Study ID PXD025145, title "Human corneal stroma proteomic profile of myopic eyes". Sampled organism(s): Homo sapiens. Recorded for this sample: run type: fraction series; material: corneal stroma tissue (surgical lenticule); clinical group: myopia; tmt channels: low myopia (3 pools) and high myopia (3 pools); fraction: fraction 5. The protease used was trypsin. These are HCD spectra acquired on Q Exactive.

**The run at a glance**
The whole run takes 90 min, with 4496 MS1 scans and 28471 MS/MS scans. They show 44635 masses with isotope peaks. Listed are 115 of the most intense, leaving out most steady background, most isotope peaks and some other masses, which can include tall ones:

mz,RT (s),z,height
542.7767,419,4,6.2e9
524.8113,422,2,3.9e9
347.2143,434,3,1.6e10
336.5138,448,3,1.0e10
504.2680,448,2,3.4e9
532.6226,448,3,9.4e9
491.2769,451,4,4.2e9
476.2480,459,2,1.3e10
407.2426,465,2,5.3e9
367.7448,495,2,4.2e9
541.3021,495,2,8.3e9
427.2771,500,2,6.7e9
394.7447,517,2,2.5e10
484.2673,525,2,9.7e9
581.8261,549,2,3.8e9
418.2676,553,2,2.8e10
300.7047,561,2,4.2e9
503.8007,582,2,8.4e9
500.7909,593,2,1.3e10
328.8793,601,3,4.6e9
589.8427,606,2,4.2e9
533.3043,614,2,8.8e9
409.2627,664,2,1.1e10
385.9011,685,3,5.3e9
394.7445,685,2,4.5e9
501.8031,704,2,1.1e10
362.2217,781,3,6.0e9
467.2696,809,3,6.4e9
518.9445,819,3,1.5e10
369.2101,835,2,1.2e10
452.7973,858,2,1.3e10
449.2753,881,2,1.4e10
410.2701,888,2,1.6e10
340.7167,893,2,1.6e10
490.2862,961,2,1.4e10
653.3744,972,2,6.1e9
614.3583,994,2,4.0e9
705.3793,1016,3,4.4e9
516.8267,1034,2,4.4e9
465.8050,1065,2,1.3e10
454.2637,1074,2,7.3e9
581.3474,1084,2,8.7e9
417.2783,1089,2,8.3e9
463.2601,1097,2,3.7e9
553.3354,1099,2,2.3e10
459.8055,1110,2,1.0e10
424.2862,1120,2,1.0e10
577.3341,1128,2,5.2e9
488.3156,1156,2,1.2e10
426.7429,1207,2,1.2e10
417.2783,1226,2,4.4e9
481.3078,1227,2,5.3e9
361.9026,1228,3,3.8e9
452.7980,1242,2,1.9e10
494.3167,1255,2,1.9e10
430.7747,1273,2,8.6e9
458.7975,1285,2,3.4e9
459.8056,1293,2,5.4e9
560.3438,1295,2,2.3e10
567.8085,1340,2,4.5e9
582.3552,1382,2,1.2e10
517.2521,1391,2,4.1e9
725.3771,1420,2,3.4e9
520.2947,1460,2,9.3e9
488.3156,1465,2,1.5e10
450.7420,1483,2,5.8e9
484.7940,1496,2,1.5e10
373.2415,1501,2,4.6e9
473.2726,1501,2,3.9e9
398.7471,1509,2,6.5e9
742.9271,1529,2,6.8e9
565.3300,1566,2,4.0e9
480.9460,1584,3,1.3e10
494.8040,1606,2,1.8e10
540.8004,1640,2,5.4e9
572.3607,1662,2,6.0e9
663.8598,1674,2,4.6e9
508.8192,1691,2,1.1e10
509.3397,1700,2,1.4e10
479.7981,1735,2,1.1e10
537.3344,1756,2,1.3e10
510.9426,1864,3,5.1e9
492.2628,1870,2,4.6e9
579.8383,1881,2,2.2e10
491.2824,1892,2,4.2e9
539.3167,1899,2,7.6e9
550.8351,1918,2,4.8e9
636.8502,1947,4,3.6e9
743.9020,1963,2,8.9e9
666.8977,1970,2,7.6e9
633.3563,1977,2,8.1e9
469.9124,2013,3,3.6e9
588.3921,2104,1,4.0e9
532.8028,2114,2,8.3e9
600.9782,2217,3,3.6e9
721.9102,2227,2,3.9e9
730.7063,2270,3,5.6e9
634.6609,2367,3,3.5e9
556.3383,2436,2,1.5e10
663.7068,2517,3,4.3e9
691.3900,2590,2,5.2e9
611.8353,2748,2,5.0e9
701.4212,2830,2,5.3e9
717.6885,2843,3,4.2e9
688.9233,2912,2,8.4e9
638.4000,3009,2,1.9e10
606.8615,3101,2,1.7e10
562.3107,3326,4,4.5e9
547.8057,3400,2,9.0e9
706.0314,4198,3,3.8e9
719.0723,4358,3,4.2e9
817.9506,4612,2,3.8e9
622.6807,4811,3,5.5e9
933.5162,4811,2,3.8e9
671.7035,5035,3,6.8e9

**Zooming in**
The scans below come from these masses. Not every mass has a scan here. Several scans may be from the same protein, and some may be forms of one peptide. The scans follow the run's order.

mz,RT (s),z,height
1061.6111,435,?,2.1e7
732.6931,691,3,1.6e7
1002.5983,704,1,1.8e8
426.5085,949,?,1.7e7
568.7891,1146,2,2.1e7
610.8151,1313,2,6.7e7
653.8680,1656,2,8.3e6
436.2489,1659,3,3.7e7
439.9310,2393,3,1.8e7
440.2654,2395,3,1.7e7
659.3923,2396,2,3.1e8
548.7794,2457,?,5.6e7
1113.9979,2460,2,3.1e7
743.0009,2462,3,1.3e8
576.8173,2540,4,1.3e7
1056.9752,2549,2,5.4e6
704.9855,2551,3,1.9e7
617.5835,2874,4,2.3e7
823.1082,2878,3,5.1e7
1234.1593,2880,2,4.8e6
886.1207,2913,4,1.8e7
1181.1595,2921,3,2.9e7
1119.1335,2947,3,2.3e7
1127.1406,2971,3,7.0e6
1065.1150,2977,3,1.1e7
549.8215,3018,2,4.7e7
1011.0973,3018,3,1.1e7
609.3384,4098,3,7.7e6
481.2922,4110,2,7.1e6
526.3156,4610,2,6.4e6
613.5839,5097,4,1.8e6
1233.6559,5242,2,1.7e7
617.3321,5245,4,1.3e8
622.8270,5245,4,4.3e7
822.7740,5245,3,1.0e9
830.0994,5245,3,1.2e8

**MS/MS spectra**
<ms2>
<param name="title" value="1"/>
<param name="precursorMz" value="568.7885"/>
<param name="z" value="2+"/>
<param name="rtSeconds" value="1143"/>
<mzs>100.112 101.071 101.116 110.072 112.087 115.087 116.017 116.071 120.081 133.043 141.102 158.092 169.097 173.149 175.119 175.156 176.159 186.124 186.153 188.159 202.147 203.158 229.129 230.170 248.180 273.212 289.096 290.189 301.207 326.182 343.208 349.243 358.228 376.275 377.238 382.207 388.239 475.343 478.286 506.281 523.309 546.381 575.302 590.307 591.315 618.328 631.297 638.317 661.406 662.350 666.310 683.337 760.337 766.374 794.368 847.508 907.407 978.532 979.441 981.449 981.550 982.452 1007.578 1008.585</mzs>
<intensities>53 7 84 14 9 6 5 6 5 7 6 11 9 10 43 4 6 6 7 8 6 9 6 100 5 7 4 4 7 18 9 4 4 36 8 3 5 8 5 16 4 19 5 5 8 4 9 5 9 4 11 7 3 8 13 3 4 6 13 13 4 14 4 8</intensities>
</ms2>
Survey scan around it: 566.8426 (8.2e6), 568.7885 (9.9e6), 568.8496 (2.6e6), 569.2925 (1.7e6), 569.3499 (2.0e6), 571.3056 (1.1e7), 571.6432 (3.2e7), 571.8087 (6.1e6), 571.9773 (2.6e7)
Explained peaks: intact tag (230.170) | y1 (175.119) | y3-NH3 (326.182) | b2 (506.281) | b4 (794.368) | b3 (666.310) | y1-NH3 (158.092) | imm. R-NH3 (112.087) | y5 (631.297) | y3 (343.208) | a4 (766.374) | b1 (377.238) | imm. C(cam) (133.043) | imm. Q (101.071) | y2-NH3 (229.129) | a3 (638.317) | imm. F (120.081) | a2 (478.286) | a1 (349.243) | y6 (760.337)
Candidate peptides:
- [TMT6plex]-FEC[Carbamidomethyl]QPAR (probable, 95%)

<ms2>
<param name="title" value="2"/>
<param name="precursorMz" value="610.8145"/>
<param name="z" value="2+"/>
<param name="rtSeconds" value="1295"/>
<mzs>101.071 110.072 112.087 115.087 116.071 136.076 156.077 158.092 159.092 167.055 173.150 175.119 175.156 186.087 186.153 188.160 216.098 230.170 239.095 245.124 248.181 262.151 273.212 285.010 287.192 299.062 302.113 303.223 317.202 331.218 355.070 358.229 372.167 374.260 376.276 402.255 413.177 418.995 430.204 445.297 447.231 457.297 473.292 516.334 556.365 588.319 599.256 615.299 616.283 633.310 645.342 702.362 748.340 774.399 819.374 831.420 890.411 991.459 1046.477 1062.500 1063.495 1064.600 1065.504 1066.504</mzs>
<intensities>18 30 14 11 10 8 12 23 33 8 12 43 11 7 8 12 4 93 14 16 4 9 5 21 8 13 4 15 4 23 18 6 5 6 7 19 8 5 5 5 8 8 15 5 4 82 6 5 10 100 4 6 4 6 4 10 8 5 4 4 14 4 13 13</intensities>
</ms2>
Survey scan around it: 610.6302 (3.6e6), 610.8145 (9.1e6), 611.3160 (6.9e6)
Explained peaks: y5 (633.310) | intact tag (230.170) | b4 (588.319) | y1 (175.119) | imm. W (159.092) | b1 (331.218) | y1-NH3 (158.092) | b2 (402.255) | imm. Q (101.071) | y2-NH3 (245.124) | b3 (473.292) | a1 (303.223) | imm. R-NH3 (112.087) | b6 (831.420) | y5-NH3 (616.283) | y2 (262.151) | y4 (447.231) | y8 (890.411) | GQ internal (186.087) | a2 (374.260) | b5 (774.399) | y5-H2O (615.299) | y4-NH3 (430.204) | WGQ internal (372.167) | a3 (445.297) | y6 (748.340) | QS internal (216.098) | DW internal (302.113) | y7 (819.374)
Candidate peptides:
- [TMT6plex]-TAADWGQSR (secure, 99%)

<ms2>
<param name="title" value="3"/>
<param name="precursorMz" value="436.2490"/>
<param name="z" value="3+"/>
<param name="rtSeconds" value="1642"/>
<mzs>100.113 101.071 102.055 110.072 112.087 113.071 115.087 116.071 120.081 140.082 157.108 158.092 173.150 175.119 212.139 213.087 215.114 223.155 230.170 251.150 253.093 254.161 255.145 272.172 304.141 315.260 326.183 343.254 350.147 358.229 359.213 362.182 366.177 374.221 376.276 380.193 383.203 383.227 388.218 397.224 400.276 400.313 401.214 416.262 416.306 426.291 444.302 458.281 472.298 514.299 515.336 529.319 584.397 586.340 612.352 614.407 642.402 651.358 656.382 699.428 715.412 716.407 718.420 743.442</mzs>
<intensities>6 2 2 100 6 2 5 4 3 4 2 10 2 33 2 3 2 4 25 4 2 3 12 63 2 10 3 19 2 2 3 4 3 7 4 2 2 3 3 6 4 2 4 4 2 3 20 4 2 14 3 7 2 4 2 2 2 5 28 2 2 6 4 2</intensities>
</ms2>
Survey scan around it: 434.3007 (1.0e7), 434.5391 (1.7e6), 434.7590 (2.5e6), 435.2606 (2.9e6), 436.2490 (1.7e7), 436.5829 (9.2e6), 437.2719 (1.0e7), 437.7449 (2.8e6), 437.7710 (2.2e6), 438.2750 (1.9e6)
Explained peaks: imm. H (110.072) | y2 (272.172) | y1 (175.119) | b4 (656.382) | intact tag (230.170) | b2 (444.302) | b1 (343.254) | y4 (514.299) | y2-NH3 (255.145) | y1-NH3 (158.092) | a1 (315.260) | b5^2+ (397.224) | imm. R-NH3 (112.087) | y5 (651.358) | y3 (401.214) | HL internal (251.150) | HLE-H2O internal (362.182) | HL-CO internal (223.155) | b5-H2O^2+ (388.218) | y5^2+ (326.183) | DHL internal (366.177) | PD internal (213.087) | b2-H2O (426.291) | y2-H2O (254.161) | y3-H2O (383.203) | DH internal (253.093) | imm. E (102.055) | y1-H2O (157.108) | a2 (416.306) | PDH internal (350.147) | HLE internal (380.193)
Candidate peptides:
- [TMT6plex]-ITPDHLEPR (secure, 99%)

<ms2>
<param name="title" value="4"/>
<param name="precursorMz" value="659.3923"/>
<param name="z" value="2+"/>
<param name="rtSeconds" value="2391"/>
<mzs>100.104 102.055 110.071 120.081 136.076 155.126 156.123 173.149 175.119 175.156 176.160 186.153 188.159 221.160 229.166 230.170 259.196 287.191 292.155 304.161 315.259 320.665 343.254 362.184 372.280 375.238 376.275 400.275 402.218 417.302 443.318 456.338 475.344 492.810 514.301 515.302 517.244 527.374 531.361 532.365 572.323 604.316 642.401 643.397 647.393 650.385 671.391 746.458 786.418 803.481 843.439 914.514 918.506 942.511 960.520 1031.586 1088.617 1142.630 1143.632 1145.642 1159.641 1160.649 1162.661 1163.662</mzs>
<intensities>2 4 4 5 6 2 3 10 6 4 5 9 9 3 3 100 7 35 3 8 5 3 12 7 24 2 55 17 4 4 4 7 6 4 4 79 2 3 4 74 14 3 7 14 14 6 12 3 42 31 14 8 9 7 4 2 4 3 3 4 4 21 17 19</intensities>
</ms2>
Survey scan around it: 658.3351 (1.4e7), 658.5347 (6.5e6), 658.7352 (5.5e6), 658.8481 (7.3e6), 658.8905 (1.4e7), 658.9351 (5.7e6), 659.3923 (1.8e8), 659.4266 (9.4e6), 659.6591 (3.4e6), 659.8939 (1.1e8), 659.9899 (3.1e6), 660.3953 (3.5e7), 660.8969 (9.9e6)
Explained peaks: intact tag (230.170) | b3 (515.302) | y3 (532.365) | y1 (376.275) | b6 (786.418) | b1 (287.191) | y6 (803.481) | a2 (372.280) | b2 (400.275) | b4 (572.323) | b7 (843.439) | y4 (647.393) | a5 (643.397) | b5 (671.391) | y7 (918.506) | a8 (914.514) | a1 (259.196) | b8 (942.511) | y2 (475.344) | p-H2O^2+ (650.385) | y5 (746.458) | y8 (1031.586)
Candidate peptides:
- [TMT6plex]-GIDGVDGVK[TMT6plex] (secure, 99%)

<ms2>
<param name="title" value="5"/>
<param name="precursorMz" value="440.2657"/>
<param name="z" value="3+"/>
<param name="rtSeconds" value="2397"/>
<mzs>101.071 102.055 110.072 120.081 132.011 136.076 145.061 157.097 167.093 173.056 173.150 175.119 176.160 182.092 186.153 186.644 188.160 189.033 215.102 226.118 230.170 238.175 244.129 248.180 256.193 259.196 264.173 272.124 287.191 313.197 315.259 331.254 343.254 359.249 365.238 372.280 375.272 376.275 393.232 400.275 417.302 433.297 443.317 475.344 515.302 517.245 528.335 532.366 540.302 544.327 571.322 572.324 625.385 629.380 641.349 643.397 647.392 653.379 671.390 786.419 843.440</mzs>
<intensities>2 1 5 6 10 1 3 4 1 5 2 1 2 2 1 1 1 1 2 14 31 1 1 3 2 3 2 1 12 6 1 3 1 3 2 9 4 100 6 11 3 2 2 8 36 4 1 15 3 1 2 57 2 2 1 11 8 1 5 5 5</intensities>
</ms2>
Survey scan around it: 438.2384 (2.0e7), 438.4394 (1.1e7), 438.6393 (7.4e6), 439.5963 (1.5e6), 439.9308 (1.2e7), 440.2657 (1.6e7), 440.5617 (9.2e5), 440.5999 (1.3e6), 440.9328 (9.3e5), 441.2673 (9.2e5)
Explained peaks: y1 (376.275) | b4 (572.324) | b3 (515.302) | intact tag (230.170) | y3 (532.366) | b1 (287.191) | a5 (643.397) | b2 (400.275) | a2 (372.280) | y2 (475.344) | y4 (647.392) | b7 (843.440) | b5 (671.390) | b6 (786.419) | DG internal (173.056) | GV internal (157.097) | y1-NH3 (359.249) | DG-CO internal (145.061) | a1 (259.196) | y4-H2O (629.380) | VD internal (215.102) | a4 (544.327) | DGV internal (272.124) | b5-H2O (653.379) | y2^2+ (238.175)
Candidate peptides:
- [TMT6plex]-GIDGVDGVK[TMT6plex] as its M+1 isotope (secure, 99%)

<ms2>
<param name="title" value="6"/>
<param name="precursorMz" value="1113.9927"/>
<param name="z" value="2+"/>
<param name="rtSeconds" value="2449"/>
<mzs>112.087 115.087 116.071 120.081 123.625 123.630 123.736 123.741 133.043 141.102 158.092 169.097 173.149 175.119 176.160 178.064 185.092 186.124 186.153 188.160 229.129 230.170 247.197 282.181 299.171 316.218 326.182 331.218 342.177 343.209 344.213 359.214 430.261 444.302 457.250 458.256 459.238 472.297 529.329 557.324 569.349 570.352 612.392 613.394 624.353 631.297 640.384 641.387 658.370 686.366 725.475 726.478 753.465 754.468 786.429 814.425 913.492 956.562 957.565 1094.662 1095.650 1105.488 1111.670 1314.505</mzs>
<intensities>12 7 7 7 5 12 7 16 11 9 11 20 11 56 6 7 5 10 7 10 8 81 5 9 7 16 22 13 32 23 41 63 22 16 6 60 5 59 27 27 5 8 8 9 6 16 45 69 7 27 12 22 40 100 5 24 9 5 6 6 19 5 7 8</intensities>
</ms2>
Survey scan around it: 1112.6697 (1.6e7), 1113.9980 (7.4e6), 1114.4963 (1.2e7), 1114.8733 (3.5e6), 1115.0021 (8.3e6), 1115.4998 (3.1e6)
Relative to scan 1, the neutral mass is about 1090.41 Da heavier. The peaks in common include scan 1's y1, y3 and y5.
Explained peaks: intact tag (230.170) | b2 (458.256) | y1 (175.119) | b1 (344.213) | a3 (529.329) | b3 (557.324) | b4 (686.366) | b5 (814.425) | y3 (343.209) | a2 (430.261) | y3-NH3 (326.182) | a1 (316.218) | y5 (631.297) | imm. R-NH3 (112.087) | imm. C(cam) (133.043) | y1-NH3 (158.092) | b6 (913.492) | y2-NH3 (229.129) | y10 (1314.505) | imm. F (120.081) | a4 (658.370) | p-NH3^2+ (1105.488) | a5 (786.429)
Candidate peptides:
- [TMT6plex]-NNVEQVC[Carbamidomethyl]C[Carbamidomethyl]SFEC[Carbamidomethyl]QPAR (secure, 99%)

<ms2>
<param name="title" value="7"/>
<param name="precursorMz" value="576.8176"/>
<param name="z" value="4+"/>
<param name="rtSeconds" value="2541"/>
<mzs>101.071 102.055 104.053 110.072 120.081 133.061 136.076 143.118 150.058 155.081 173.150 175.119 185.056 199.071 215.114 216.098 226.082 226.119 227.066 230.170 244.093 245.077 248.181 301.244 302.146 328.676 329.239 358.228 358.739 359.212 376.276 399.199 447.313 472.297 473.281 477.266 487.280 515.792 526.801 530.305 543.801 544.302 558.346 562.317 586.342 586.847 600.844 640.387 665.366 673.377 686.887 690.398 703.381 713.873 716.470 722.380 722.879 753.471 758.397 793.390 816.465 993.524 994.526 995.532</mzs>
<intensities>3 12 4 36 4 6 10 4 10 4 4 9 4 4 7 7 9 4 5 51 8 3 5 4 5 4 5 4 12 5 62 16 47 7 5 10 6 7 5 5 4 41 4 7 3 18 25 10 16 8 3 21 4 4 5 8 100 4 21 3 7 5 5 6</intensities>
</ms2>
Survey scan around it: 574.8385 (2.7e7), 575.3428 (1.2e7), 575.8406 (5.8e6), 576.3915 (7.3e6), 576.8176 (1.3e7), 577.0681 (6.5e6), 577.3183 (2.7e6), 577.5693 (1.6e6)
Explained peaks: b9^2+ (722.879) | y1 (376.276) | intact tag (230.170) | y2 (447.313) | b6^2+ (544.302) | b7^2+ (600.844) | b10^2+ (758.397) | y4 (690.398) | b8^2+ (665.366) | imm. E (102.055) | b2^2+ (358.739) | NE-H2O internal (226.082) | NE internal (244.093) | y4-NH3 (673.377) | NE-CO internal (216.098) | b5^2+ (515.792) | b4^2+ (487.280) | ED-H2O internal (227.066) | b2 (716.470) | y3-H2O (558.346) | b9-H2O^2+ (713.873) | ED internal (245.077)
Candidate peptides:
- [TMT6plex]-K[TMT6plex]EPC[Carbamidomethyl]GGLEDAVNEAK[TMT6plex] (secure, 99%)

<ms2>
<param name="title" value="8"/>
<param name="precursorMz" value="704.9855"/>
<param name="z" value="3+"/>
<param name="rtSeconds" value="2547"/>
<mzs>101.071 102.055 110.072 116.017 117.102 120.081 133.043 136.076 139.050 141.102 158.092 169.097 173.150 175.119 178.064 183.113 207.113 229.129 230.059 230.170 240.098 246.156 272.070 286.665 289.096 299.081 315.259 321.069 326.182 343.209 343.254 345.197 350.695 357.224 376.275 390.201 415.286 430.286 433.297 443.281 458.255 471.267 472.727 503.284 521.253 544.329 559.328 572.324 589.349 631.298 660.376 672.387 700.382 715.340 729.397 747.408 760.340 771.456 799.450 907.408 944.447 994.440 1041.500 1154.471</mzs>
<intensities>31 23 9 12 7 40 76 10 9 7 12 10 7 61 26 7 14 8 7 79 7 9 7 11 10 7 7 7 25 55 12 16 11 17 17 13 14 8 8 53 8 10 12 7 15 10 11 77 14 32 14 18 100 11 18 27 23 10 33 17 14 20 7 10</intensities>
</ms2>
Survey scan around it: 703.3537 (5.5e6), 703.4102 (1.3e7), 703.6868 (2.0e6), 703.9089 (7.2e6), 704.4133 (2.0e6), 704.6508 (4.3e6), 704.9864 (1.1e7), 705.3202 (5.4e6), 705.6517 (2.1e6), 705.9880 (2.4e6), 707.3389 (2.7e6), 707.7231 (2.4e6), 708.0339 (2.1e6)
Compared with scan 6, the neutral mass is about 114.04 Da lighter. Shared peaks include that scan's y1, y3 and y5. Shifted by that mass: scan 6's b3 to 443.281 (b2 here), b4 to 572.324 (b3 here), b5 to 700.382 (b4 here), b6 to 799.450 (b5 here).
Explained peaks: b4 (700.382) | intact tag (230.170) | b3 (572.324) | imm. C(cam) (133.043) | y1 (175.119) | y3 (343.209) | b2 (443.281) | imm. F (120.081) | b5 (799.450) | y5 (631.298) | imm. Q (101.071) | y3-NH3 (326.182) | y6 (760.340) | imm. E (102.055) | y8 (994.440) | a4 (672.387) | y7 (907.408) | a2 (415.286) | y1-NH3 (158.092) | y9 (1154.471) | a3 (544.329) | PA internal (169.097) | y4 (471.267) | a5 (771.456) | C[Carbamidomethyl]Q internal (289.096) | y2 (246.156) | y2-NH3 (229.129) | PA-CO internal (141.102) | C[Carbamidomethyl]C[Carbamidomethyl] internal (321.069)
Candidate peptides:
- [TMT6plex]-NVEQVC[Carbamidomethyl]C[Carbamidomethyl]SFEC[Carbamidomethyl]QPAR (secure, 99%)

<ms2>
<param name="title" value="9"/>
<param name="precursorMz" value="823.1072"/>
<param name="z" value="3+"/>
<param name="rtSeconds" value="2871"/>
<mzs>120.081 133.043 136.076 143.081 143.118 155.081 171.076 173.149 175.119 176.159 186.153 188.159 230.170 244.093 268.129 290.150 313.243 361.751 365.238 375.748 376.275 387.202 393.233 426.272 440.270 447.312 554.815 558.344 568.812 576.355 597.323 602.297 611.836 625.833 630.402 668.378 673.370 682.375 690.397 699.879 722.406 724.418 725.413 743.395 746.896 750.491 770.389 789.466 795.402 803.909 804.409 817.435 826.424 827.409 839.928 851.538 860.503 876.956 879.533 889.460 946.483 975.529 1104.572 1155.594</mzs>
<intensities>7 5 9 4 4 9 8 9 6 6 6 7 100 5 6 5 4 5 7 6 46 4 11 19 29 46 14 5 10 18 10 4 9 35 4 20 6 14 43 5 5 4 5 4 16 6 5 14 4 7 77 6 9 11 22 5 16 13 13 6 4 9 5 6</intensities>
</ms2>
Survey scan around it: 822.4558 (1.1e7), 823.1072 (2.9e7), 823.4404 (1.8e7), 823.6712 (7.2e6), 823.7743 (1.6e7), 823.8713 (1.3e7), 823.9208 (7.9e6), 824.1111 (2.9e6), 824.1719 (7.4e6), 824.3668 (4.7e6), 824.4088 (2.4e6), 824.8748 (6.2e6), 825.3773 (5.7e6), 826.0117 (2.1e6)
Against scan 7, this peptide measures about 163.06 Da heavier. Shared peaks include scan 7's y1, y2 and y4. Moved by the same mass, divided by the ion's charge: scan 7's b2 to 879.533 (b3 here), b2^2+ to 440.270 (b3^2+ here), b4^2+ to 568.812 (b5^2+ here), b5^2+ to 597.323 (b6^2+ here), b6^2+ to 625.833 (b7^2+ here).
Explained peaks: intact tag (230.170) | b10^2+ (804.409) | y2 (447.312) | y1 (376.275) | y4 (690.397) | b7^2+ (625.833) | b3^2+ (440.270) | b11^2+ (839.928) | y3 (576.355) | b9^2+ (746.896) | y6 (860.503) | y5 (789.466) | b8^2+ (682.375) | b3 (879.533) | b1 (393.233) | b6^2+ (597.323) | b5^2+ (568.812) | y7 (975.529) | imm. Y (136.076) | a1 (365.238) | b2 (750.491) | b12^2+ (889.460) | b2^2+ (375.748) | y4-NH3 (673.370) | p-NH3^3+ (817.435) | y3-H2O (558.344) | NE internal (244.093) | a3 (851.538) | imm. C(cam) (133.043) | y8 (1104.572) | b13^2+ (946.483) | b10-H2O^2+ (795.402)
Candidate peptides:
- [TMT6plex]-YK[TMT6plex]EPC[Carbamidomethyl]GGLEDAVNEAK[TMT6plex] (secure, 99%)

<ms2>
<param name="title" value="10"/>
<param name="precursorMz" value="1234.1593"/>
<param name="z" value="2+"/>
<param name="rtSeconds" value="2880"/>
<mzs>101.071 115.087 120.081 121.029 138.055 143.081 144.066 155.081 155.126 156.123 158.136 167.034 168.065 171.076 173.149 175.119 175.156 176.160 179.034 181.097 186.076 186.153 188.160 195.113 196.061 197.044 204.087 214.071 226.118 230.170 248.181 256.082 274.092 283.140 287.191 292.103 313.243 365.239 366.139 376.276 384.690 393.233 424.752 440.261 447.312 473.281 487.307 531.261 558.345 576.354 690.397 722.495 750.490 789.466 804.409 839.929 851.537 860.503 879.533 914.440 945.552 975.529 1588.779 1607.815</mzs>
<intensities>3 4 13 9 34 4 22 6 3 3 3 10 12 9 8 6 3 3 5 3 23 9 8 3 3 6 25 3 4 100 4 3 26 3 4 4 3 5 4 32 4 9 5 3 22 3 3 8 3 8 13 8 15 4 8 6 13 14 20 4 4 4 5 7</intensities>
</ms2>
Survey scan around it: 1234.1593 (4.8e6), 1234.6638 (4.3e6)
The same neutral mass as scan 9, in a different charge state and at about the same time. Shared peaks include scan 9's b11^2+, y1, y2, y3, y4, y5, y6 and y7.
Explained peaks: intact tag (230.170) | y1 (376.276) | y2 (447.312) | b3 (879.533) | b2 (750.490) | y6 (860.503) | a3 (851.537) | y4 (690.397) | b1 (393.233) | b10^2+ (804.409) | y3 (576.354) | a2 (722.495) | b10 (1607.815) | b11^2+ (839.929) | a1 (365.239) | y13 (1588.779) | y7 (975.529) | y5 (789.466) | y3-H2O (558.345)
Candidate peptides:
- [TMT6plex]-YK[TMT6plex]EPC[Carbamidomethyl]GGLEDAVNEAK[TMT6plex] (secure, 99%)

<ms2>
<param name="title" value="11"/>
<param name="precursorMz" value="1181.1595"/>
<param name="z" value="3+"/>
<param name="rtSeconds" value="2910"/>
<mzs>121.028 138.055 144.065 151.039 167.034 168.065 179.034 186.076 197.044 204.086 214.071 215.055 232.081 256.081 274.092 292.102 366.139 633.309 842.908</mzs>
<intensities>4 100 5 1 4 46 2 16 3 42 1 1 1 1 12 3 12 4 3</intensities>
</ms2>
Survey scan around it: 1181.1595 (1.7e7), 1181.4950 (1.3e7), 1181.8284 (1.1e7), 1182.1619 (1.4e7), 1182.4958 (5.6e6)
Explained peaks: nothing assigned
Candidate peptides: not identified

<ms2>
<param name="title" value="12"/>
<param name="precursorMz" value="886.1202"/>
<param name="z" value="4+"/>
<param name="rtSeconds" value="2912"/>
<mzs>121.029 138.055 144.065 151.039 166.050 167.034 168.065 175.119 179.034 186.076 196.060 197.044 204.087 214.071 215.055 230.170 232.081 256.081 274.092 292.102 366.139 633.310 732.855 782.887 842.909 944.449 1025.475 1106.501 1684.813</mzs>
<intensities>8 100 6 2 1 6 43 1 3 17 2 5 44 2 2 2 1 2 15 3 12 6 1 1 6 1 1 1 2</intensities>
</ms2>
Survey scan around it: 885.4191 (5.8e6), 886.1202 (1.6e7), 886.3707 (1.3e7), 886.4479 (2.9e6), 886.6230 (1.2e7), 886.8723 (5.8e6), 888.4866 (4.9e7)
Explained peaks: HexNAc fragment (138.055) | HexNAc (204.087) | HexNAc-2H2O (168.065) | HexNAc-H2O (186.076) | NeuAc-H2O (274.092) | HexHexNAc (366.139) | y5 (633.310) | Y1^2+ (842.909) | HexNAc fragment (144.065) | NeuAc (292.102) | intact tag (230.170) | Y1 (1684.813) | Y2^2+ (944.449) | Y3^2+ (1025.475) | Y4^2+ (1106.501) | y1 (175.119)
Candidate peptides:
- [TMT6plex]-NFTAADWGQSR with an N-glycan of about 2060 Da, composition not settled (probable, 90%)

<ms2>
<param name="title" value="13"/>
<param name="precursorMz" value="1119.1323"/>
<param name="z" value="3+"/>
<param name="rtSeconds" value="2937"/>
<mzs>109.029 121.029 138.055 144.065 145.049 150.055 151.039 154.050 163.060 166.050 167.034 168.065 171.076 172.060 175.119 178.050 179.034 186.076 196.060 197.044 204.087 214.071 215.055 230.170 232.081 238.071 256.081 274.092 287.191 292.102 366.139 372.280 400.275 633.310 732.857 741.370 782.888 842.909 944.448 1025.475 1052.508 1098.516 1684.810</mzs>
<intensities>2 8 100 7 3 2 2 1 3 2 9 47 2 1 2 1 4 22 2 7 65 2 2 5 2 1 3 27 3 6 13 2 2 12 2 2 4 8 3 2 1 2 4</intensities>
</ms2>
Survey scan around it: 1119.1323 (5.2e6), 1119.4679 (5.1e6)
Explained peaks: HexNAc fragment (138.055) | HexNAc (204.087) | HexNAc-2H2O (168.065) | NeuAc-H2O (274.092) | HexNAc-H2O (186.076) | HexHexNAc (366.139) | y5 (633.310) | Y1^2+ (842.909) | HexNAc fragment (144.065) | NeuAc (292.102) | intact tag (230.170) | Y1 (1684.810) | Y2^2+ (944.448) | y1 (175.119) | Y3^2+ (1025.475) | Y0^2+ (741.370)
Candidate peptides:
- [TMT6plex]-N[Glycan:HexNAc3Hex6NeuAc1]FTAADWGQSR as its M+1 isotope (probable, 90%)

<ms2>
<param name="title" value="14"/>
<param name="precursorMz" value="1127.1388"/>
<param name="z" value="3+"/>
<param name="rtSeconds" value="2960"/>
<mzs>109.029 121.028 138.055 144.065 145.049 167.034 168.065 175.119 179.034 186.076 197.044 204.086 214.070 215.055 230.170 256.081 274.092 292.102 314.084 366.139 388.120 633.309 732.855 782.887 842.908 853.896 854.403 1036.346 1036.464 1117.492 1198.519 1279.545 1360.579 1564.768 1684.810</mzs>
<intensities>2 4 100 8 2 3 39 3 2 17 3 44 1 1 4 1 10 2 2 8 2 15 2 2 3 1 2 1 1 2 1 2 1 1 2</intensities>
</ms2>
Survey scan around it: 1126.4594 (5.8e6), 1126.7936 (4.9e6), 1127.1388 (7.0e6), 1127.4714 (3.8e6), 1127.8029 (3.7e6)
Explained peaks: nothing assigned
Candidate peptides: no reliable match

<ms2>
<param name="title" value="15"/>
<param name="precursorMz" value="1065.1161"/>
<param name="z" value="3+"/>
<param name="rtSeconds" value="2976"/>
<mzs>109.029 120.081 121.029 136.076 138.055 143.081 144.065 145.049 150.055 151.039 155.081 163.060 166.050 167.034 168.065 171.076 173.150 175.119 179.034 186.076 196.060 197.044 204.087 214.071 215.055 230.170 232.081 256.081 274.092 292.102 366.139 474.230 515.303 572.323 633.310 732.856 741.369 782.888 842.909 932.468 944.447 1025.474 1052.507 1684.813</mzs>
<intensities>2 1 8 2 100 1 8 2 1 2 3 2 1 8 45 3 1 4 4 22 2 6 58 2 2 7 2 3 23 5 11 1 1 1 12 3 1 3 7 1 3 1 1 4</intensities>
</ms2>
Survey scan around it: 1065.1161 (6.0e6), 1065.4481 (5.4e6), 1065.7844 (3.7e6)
Explained peaks: HexNAc fragment (138.055) | HexNAc (204.087) | HexNAc-2H2O (168.065) | NeuAc-H2O (274.092) | HexNAc-H2O (186.076) | y5 (633.310) | HexHexNAc (366.139) | HexNAc fragment (144.065) | intact tag (230.170) | Y1^2+ (842.909) | NeuAc (292.102) | Y1 (1684.813) | y1 (175.119) | Y2^2+ (944.447) | AA internal (143.081) | imm. F (120.081) | Y0^2+ (741.369) | Y3^2+ (1025.474)
Candidate peptides:
- [TMT6plex]-N[Glycan:HexNAc3Hex5NeuAc1]FTAADWGQSR as its M+1 isotope (probable, 90%)

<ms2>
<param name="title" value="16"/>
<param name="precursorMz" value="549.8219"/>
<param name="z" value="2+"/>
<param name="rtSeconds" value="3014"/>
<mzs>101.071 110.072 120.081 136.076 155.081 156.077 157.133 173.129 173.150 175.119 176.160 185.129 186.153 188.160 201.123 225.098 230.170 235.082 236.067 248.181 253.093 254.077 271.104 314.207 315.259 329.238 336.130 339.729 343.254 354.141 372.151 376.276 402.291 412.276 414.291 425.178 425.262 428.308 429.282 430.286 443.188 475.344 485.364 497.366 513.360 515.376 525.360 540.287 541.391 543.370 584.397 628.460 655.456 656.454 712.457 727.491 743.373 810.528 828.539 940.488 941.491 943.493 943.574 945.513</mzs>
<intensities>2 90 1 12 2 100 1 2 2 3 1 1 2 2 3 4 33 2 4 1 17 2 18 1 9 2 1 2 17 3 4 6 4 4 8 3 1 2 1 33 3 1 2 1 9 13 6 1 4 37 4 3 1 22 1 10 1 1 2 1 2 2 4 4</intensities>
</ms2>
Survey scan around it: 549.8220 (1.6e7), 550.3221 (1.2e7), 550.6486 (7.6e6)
Explained peaks: y1 (156.077) | imm. H (110.072) | b3 (543.370) | b2 (430.286) | intact tag (230.170) | b4 (656.454) | y2 (271.104) | y2-H2O (253.093) | b1 (343.254) | a3 (515.376) | b5 (727.491) | a1 (315.259) | b3-H2O (525.360) | b7 (943.574) | b2-H2O (412.276) | y3 (372.151) | a2 (402.291) | y3-H2O (354.141) | y4 (443.188) | y4-H2O (425.178) | a4 (628.460) | SI internal (201.123) | b6 (828.539) | SI-CO internal (173.129) | SII internal (314.207) | IA internal (185.129) | IA-CO internal (157.133) | b6-H2O (810.528)
Candidate peptides:
- [TMT6plex]-LSIIATDH (secure, 99%)

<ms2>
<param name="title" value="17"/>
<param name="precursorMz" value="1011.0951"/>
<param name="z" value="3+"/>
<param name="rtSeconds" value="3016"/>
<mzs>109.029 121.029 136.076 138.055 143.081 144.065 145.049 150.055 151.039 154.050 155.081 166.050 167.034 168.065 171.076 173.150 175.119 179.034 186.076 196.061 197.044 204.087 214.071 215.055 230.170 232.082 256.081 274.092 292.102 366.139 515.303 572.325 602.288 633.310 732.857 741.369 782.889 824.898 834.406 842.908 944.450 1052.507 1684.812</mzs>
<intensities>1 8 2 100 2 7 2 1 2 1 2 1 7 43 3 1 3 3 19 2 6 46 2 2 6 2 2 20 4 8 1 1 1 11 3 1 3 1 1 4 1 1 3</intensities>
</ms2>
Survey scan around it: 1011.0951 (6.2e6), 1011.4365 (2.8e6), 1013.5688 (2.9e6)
Explained peaks: HexNAc fragment (138.055) | HexNAc (204.087) | HexNAc-2H2O (168.065) | NeuAc-H2O (274.092) | HexNAc-H2O (186.076) | y5 (633.310) | HexHexNAc (366.139) | HexNAc fragment (144.065) | intact tag (230.170) | Y1^2+ (842.908) | NeuAc (292.102) | y1 (175.119) | Y1 (1684.812) | AA internal (143.081) | Y2^2+ (944.450) | Y0^2+ (741.369)
Candidate peptides:
- [TMT6plex]-N[Glycan:HexNAc3Hex4NeuAc1]FTAADWGQSR as its M+1 isotope (probable, 90%)

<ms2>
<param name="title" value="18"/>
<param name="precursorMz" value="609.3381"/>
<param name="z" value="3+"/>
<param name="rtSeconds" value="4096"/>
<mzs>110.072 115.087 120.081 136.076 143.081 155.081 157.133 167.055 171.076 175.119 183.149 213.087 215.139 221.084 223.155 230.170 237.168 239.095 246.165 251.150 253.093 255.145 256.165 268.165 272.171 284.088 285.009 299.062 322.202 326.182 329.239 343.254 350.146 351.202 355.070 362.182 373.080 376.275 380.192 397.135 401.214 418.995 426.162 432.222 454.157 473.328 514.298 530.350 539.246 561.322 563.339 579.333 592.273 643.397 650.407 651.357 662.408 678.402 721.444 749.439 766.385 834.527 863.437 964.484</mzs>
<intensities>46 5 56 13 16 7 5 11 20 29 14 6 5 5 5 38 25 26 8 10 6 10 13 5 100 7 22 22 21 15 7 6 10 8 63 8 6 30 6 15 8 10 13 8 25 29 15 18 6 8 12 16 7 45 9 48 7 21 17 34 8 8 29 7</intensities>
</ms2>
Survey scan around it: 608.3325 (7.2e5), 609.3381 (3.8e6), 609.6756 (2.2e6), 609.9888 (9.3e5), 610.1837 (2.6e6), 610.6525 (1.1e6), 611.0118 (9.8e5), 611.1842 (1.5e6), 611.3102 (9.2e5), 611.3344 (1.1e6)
Explained peaks: nothing assigned
Candidate peptides: not identified

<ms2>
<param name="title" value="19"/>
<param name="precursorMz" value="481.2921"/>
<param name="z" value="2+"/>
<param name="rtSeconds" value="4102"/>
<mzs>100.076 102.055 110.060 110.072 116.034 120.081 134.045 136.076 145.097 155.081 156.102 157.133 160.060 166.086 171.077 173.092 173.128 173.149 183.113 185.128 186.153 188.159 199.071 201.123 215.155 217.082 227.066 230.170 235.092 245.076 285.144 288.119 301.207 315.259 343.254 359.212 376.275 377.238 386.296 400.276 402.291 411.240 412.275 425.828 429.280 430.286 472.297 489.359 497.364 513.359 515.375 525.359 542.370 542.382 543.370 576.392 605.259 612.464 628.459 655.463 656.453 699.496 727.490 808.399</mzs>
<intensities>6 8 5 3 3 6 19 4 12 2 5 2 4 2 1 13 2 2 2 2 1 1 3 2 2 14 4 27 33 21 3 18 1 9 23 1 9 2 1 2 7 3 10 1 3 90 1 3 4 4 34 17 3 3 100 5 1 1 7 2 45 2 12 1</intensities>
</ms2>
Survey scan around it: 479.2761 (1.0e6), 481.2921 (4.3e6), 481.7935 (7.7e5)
Against scan 16, this peptide measures about 137.06 Da lighter. Recurring here: that scan's b1, b2, b3, b4 and b5. Shifted by that mass: scan 16's y2 to 134.045 (y1 here), y3 to 235.092 (y2 here).
Explained peaks: b3 (543.370) | b2 (430.286) | b4 (656.453) | a3 (515.375) | y2 (235.092) | intact tag (230.170) | b1 (343.254) | y1 (134.045) | y3-H2O (288.119) | b3-H2O (525.359) | y2-H2O (217.082) | AT internal (173.092) | b5 (727.490) | AT-CO internal (145.097) | b2-H2O (412.275) | a1 (315.259) | a2 (402.291) | a4 (628.459) | y1-H2O (116.034) | SI internal (201.123) | AT-H2O internal (155.081) | a5 (699.496) | SI-H2O internal (183.113) | IA-CO internal (157.133) | IA internal (185.128) | SI-CO internal (173.128)
Candidate peptides:
- [TMT6plex]-LSIIATD (secure, 98%)

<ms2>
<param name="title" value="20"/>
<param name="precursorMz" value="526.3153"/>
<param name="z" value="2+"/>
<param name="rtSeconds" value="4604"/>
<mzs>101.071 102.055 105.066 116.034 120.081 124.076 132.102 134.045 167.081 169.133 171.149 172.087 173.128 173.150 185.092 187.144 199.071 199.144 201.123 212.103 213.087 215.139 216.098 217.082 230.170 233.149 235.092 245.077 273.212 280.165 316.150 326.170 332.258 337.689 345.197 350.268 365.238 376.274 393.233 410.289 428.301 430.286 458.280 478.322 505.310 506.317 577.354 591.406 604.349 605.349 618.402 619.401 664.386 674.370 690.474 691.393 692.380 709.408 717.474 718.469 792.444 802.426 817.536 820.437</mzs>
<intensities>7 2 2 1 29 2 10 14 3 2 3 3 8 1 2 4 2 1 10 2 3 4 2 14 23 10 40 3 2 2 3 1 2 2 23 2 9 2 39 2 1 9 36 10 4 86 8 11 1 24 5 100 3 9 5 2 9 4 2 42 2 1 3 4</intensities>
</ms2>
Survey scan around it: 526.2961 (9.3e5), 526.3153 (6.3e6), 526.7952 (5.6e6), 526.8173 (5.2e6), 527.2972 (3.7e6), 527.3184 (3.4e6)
Explained peaks: b3 (619.401) | b2 (506.317) | b4 (718.469) | y2 (235.092) | b1 (393.233) | intact tag (230.170) | y2-H2O (217.082) | y1 (134.045) | a3 (591.406) | a2 (478.322) | VT internal (201.123) | a1 (365.238) | VT-CO internal (173.128) | a4 (690.474) | y3-H2O (316.150) | b5 (817.536) | VV-CO internal (171.149) | y1-H2O (116.034) | VV internal (199.144)
Candidate peptides:
- [TMT6plex]-YLIVVTD (secure, 98%)

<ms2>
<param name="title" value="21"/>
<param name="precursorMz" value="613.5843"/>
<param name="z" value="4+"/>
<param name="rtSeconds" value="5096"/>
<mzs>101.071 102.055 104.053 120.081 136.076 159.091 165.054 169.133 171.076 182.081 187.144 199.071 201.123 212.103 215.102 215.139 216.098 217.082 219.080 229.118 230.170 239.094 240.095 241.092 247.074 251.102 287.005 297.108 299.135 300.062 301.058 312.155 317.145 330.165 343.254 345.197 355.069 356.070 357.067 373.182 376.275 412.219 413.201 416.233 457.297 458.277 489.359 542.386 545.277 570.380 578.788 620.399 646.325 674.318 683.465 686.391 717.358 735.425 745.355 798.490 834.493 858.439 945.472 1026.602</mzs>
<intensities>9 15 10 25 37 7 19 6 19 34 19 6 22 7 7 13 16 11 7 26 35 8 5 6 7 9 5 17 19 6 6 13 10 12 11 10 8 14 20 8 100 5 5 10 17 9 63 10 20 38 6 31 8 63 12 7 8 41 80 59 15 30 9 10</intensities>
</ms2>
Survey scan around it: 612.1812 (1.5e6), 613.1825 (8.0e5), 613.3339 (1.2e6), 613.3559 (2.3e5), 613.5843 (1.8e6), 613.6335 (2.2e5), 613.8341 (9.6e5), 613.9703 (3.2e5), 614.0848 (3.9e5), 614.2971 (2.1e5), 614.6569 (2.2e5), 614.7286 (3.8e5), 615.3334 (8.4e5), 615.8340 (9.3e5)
Explained peaks: y1 (376.275) | b5 (745.355) | y2 (489.359) | b4 (674.318) | y4 (735.425) | intact tag (230.170) | y3 (620.399) | b6 (858.439) | b3 (545.277) | SQT-H2O internal (299.135) | imm. E (102.055) | y5 (834.493) | TID-H2O internal (312.155) | TID internal (330.165) | imm. M (104.053) | SQT internal (317.145) | b1 (345.197) | b2 (416.233) | imm. Q (101.071) | b7 (945.472) | a5 (717.358) | a4 (646.325)
Candidate peptides:
- [TMT6plex]-DAEEAISQTIDTIVDMIK[TMT6plex] as its M+1 isotope (secure, 99%)

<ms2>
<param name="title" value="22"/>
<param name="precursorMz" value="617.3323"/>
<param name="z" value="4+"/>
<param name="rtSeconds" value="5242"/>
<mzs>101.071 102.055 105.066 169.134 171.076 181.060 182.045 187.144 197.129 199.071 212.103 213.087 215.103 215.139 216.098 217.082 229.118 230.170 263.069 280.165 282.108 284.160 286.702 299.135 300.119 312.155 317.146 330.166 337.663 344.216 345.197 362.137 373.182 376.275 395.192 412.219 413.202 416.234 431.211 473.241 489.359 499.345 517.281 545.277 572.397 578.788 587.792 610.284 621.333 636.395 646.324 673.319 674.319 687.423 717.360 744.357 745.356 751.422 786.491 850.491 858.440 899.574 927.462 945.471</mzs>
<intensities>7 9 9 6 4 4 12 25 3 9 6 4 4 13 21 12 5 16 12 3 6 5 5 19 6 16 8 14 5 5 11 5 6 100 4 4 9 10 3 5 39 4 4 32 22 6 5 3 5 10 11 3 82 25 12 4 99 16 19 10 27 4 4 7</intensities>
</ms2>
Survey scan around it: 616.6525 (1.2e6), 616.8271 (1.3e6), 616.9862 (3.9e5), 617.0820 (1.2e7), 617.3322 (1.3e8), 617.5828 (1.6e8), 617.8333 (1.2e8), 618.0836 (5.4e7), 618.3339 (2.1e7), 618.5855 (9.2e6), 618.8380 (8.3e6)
Explained peaks: y1 (376.275) | b5 (745.356) | b4 (674.319) | y2 (489.359) | b3 (545.277) | b6 (858.440) | y4-CH4SO (687.423) | TI-CO internal (187.144) | y3-CH4SO (572.397) | SQ internal (216.098) | y5-CH4SO (786.491) | SQT-H2O internal (299.135) | y4 (751.422) | intact tag (230.170) | TID-H2O internal (312.155) | TID internal (330.166) | TI internal (215.139) | a5 (717.360) | DT internal (217.082) | DM[Oxidation] internal (263.069) | b1 (345.197) | a4 (646.324) | y5 (850.491) | y3 (636.395) | b2 (416.234) | imm. E (102.055) | DT-H2O internal (199.071) | SQT internal (317.146) | imm. Q (101.071) | b7 (945.471) | VDM[Oxidation] internal (362.137) | ID internal (229.118) | VD internal (215.103) | b7-H2O (927.462) | a3 (517.281) | y6-CH4SO (899.574) | TIDT internal (431.211) | TI-H2O internal (197.129)
Candidate peptides:
- [TMT6plex]-DAEEAISQTIDTIVDM[Oxidation]IK[TMT6plex] (secure, 99%)

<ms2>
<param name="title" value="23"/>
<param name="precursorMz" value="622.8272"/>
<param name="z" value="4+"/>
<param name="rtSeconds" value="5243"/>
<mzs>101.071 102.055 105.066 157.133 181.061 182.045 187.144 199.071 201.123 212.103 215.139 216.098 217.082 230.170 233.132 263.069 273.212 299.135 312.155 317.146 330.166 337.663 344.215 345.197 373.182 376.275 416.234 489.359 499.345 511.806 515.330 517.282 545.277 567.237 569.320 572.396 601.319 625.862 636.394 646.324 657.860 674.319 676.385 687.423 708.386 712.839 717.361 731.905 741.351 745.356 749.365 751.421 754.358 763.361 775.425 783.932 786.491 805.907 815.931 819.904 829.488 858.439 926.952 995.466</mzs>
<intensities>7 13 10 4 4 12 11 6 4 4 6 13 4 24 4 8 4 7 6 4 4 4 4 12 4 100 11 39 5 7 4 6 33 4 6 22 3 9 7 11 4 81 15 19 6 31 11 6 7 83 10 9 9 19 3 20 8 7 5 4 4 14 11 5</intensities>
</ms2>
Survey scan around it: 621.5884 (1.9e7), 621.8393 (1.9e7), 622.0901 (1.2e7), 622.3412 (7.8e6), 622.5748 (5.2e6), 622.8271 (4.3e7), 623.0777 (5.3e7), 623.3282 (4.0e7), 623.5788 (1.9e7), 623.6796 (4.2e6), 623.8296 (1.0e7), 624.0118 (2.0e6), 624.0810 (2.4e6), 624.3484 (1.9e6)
Relative to scan 22, this peptide measures about 21.98 Da heavier. Shared peaks include that scan's b3, b4, b5, b6, y1, y2, y3 and y4.
Explained peaks: y1 (376.275) | b5 (745.356) | b4 (674.319) | y2 (489.359) | b3 (545.277) | intact tag (230.170) | y3-CH4SO (572.396) | y12-CH4SO^2+ (783.932) | y4-CH4SO (687.423) | y10-CH4SO^2+ (676.385) | b6 (858.439) | imm. E (102.055) | SQ internal (216.098) | b1 (345.197) | TI-CO internal (187.144) | a4 (646.324) | a5 (717.361) | b2 (416.234) | y9-CH4SO^2+ (625.862) | y4 (751.421) | DM[Oxidation] internal (263.069) | y5-CH4SO (786.491) | SQT-H2O internal (299.135) | y3 (636.394) | imm. Q (101.071) | y10^2+ (708.386) | TI internal (215.139) | y8-CH4SO^2+ (569.320) | a3 (517.282) | y12^2+ (815.931) | SQT internal (317.146) | IS internal (201.123) | y9^2+ (657.860) | y8^2+ (601.319)
Candidate peptides:
- [TMT6plex]-DAEEAISQTIDTIVDM[Oxidation]IK[TMT6plex], carrying a sodium ion in place of a proton (+21.982 Da) at an undetermined site (probable, 90%)

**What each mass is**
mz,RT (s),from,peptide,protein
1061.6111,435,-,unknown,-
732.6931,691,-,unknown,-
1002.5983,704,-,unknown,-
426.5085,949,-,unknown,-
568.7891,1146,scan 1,[TMT6plex]-FEC[Carbamidomethyl]QPAR,COL6A1
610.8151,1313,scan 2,[TMT6plex]-TAADWGQSR,COL6A1
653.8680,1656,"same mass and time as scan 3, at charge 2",[TMT6plex]-ITPDHLEPR,COL6A1
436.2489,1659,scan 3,[TMT6plex]-ITPDHLEPR,COL6A1
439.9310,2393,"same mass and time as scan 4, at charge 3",[TMT6plex]-GIDGVDGVK[TMT6plex],COL6A1
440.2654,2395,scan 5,[TMT6plex]-GIDGVDGVK[TMT6plex] as its M+1 isotope,COL6A1
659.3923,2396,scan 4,[TMT6plex]-GIDGVDGVK[TMT6plex],COL6A1
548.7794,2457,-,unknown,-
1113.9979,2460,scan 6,[TMT6plex]-NNVEQVC[Carbamidomethyl]C[Carbamidomethyl]SFEC[Carbamidomethyl]QPAR,COL6A1
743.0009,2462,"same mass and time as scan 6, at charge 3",[TMT6plex]-NNVEQVC[Carbamidomethyl]C[Carbamidomethyl]SFEC[Carbamidomethyl]QPAR,COL6A1
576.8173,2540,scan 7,[TMT6plex]-K[TMT6plex]EPC[Carbamidomethyl]GGLEDAVNEAK[TMT6plex],COL6A1
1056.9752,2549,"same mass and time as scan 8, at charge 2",[TMT6plex]-NVEQVC[Carbamidomethyl]C[Carbamidomethyl]SFEC[Carbamidomethyl]QPAR,COL6A1
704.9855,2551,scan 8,[TMT6plex]-NVEQVC[Carbamidomethyl]C[Carbamidomethyl]SFEC[Carbamidomethyl]QPAR,COL6A1
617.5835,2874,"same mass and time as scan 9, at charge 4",[TMT6plex]-YK[TMT6plex]EPC[Carbamidomethyl]GGLEDAVNEAK[TMT6plex],COL6A1
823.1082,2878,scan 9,[TMT6plex]-YK[TMT6plex]EPC[Carbamidomethyl]GGLEDAVNEAK[TMT6plex],COL6A1
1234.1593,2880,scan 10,[TMT6plex]-YK[TMT6plex]EPC[Carbamidomethyl]GGLEDAVNEAK[TMT6plex],COL6A1
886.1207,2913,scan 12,[TMT6plex]-NFTAADWGQSR carrying about 2060 Da of N-glycan of unsettled composition,COL6A1
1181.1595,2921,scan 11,unknown,-
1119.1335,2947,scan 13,[TMT6plex]-N[Glycan:HexNAc3Hex6NeuAc1]FTAADWGQSR as its M+1 isotope,COL6A1
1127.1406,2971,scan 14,unknown,-
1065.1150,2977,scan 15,[TMT6plex]-N[Glycan:HexNAc3Hex5NeuAc1]FTAADWGQSR as its M+1 isotope,COL6A1
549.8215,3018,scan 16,[TMT6plex]-LSIIATDH,COL6A1
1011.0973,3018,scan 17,[TMT6plex]-N[Glycan:HexNAc3Hex4NeuAc1]FTAADWGQSR as its M+1 isotope,COL6A1
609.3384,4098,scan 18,unknown,-
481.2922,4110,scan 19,[TMT6plex]-LSIIATD,COL6A1
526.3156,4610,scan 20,[TMT6plex]-YLIVVTD,COL6A1
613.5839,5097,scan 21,[TMT6plex]-DAEEAISQTIDTIVDMIK[TMT6plex] as its M+1 isotope,COL6A1
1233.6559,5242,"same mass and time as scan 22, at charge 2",[TMT6plex]-DAEEAISQTIDTIVDM[Oxidation]IK[TMT6plex],COL6A1
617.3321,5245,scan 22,[TMT6plex]-DAEEAISQTIDTIVDM[Oxidation]IK[TMT6plex],COL6A1
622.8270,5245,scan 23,"[TMT6plex]-DAEEAISQTIDTIVDM[Oxidation]IK[TMT6plex] and a sodium ion in place of a proton (+21.982 Da), position not fixed by the fragments",COL6A1
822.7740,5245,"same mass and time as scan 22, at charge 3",[TMT6plex]-DAEEAISQTIDTIVDM[Oxidation]IK[TMT6plex],COL6A1
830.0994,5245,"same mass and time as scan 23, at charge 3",[TMT6plex]-DAEEAISQTIDTIVDM[Oxidation]IK[TMT6plex] with a sodium ion in place of a proton (+21.982 Da) (unlocalised),COL6A1

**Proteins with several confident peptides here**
- Scans 1, 2, 3, 4, 5, 6, 7, 8, 9, 10, 12, 13, 15, 16, 17, 19, 20, 21, 22 and 23: 13 peptides of Collagen alpha-1(VI) chain (COL6A1, P12109). These scans cover residues 152-158, 165-180, 191-207, 212-256 and 326-334 of its 1028 residues.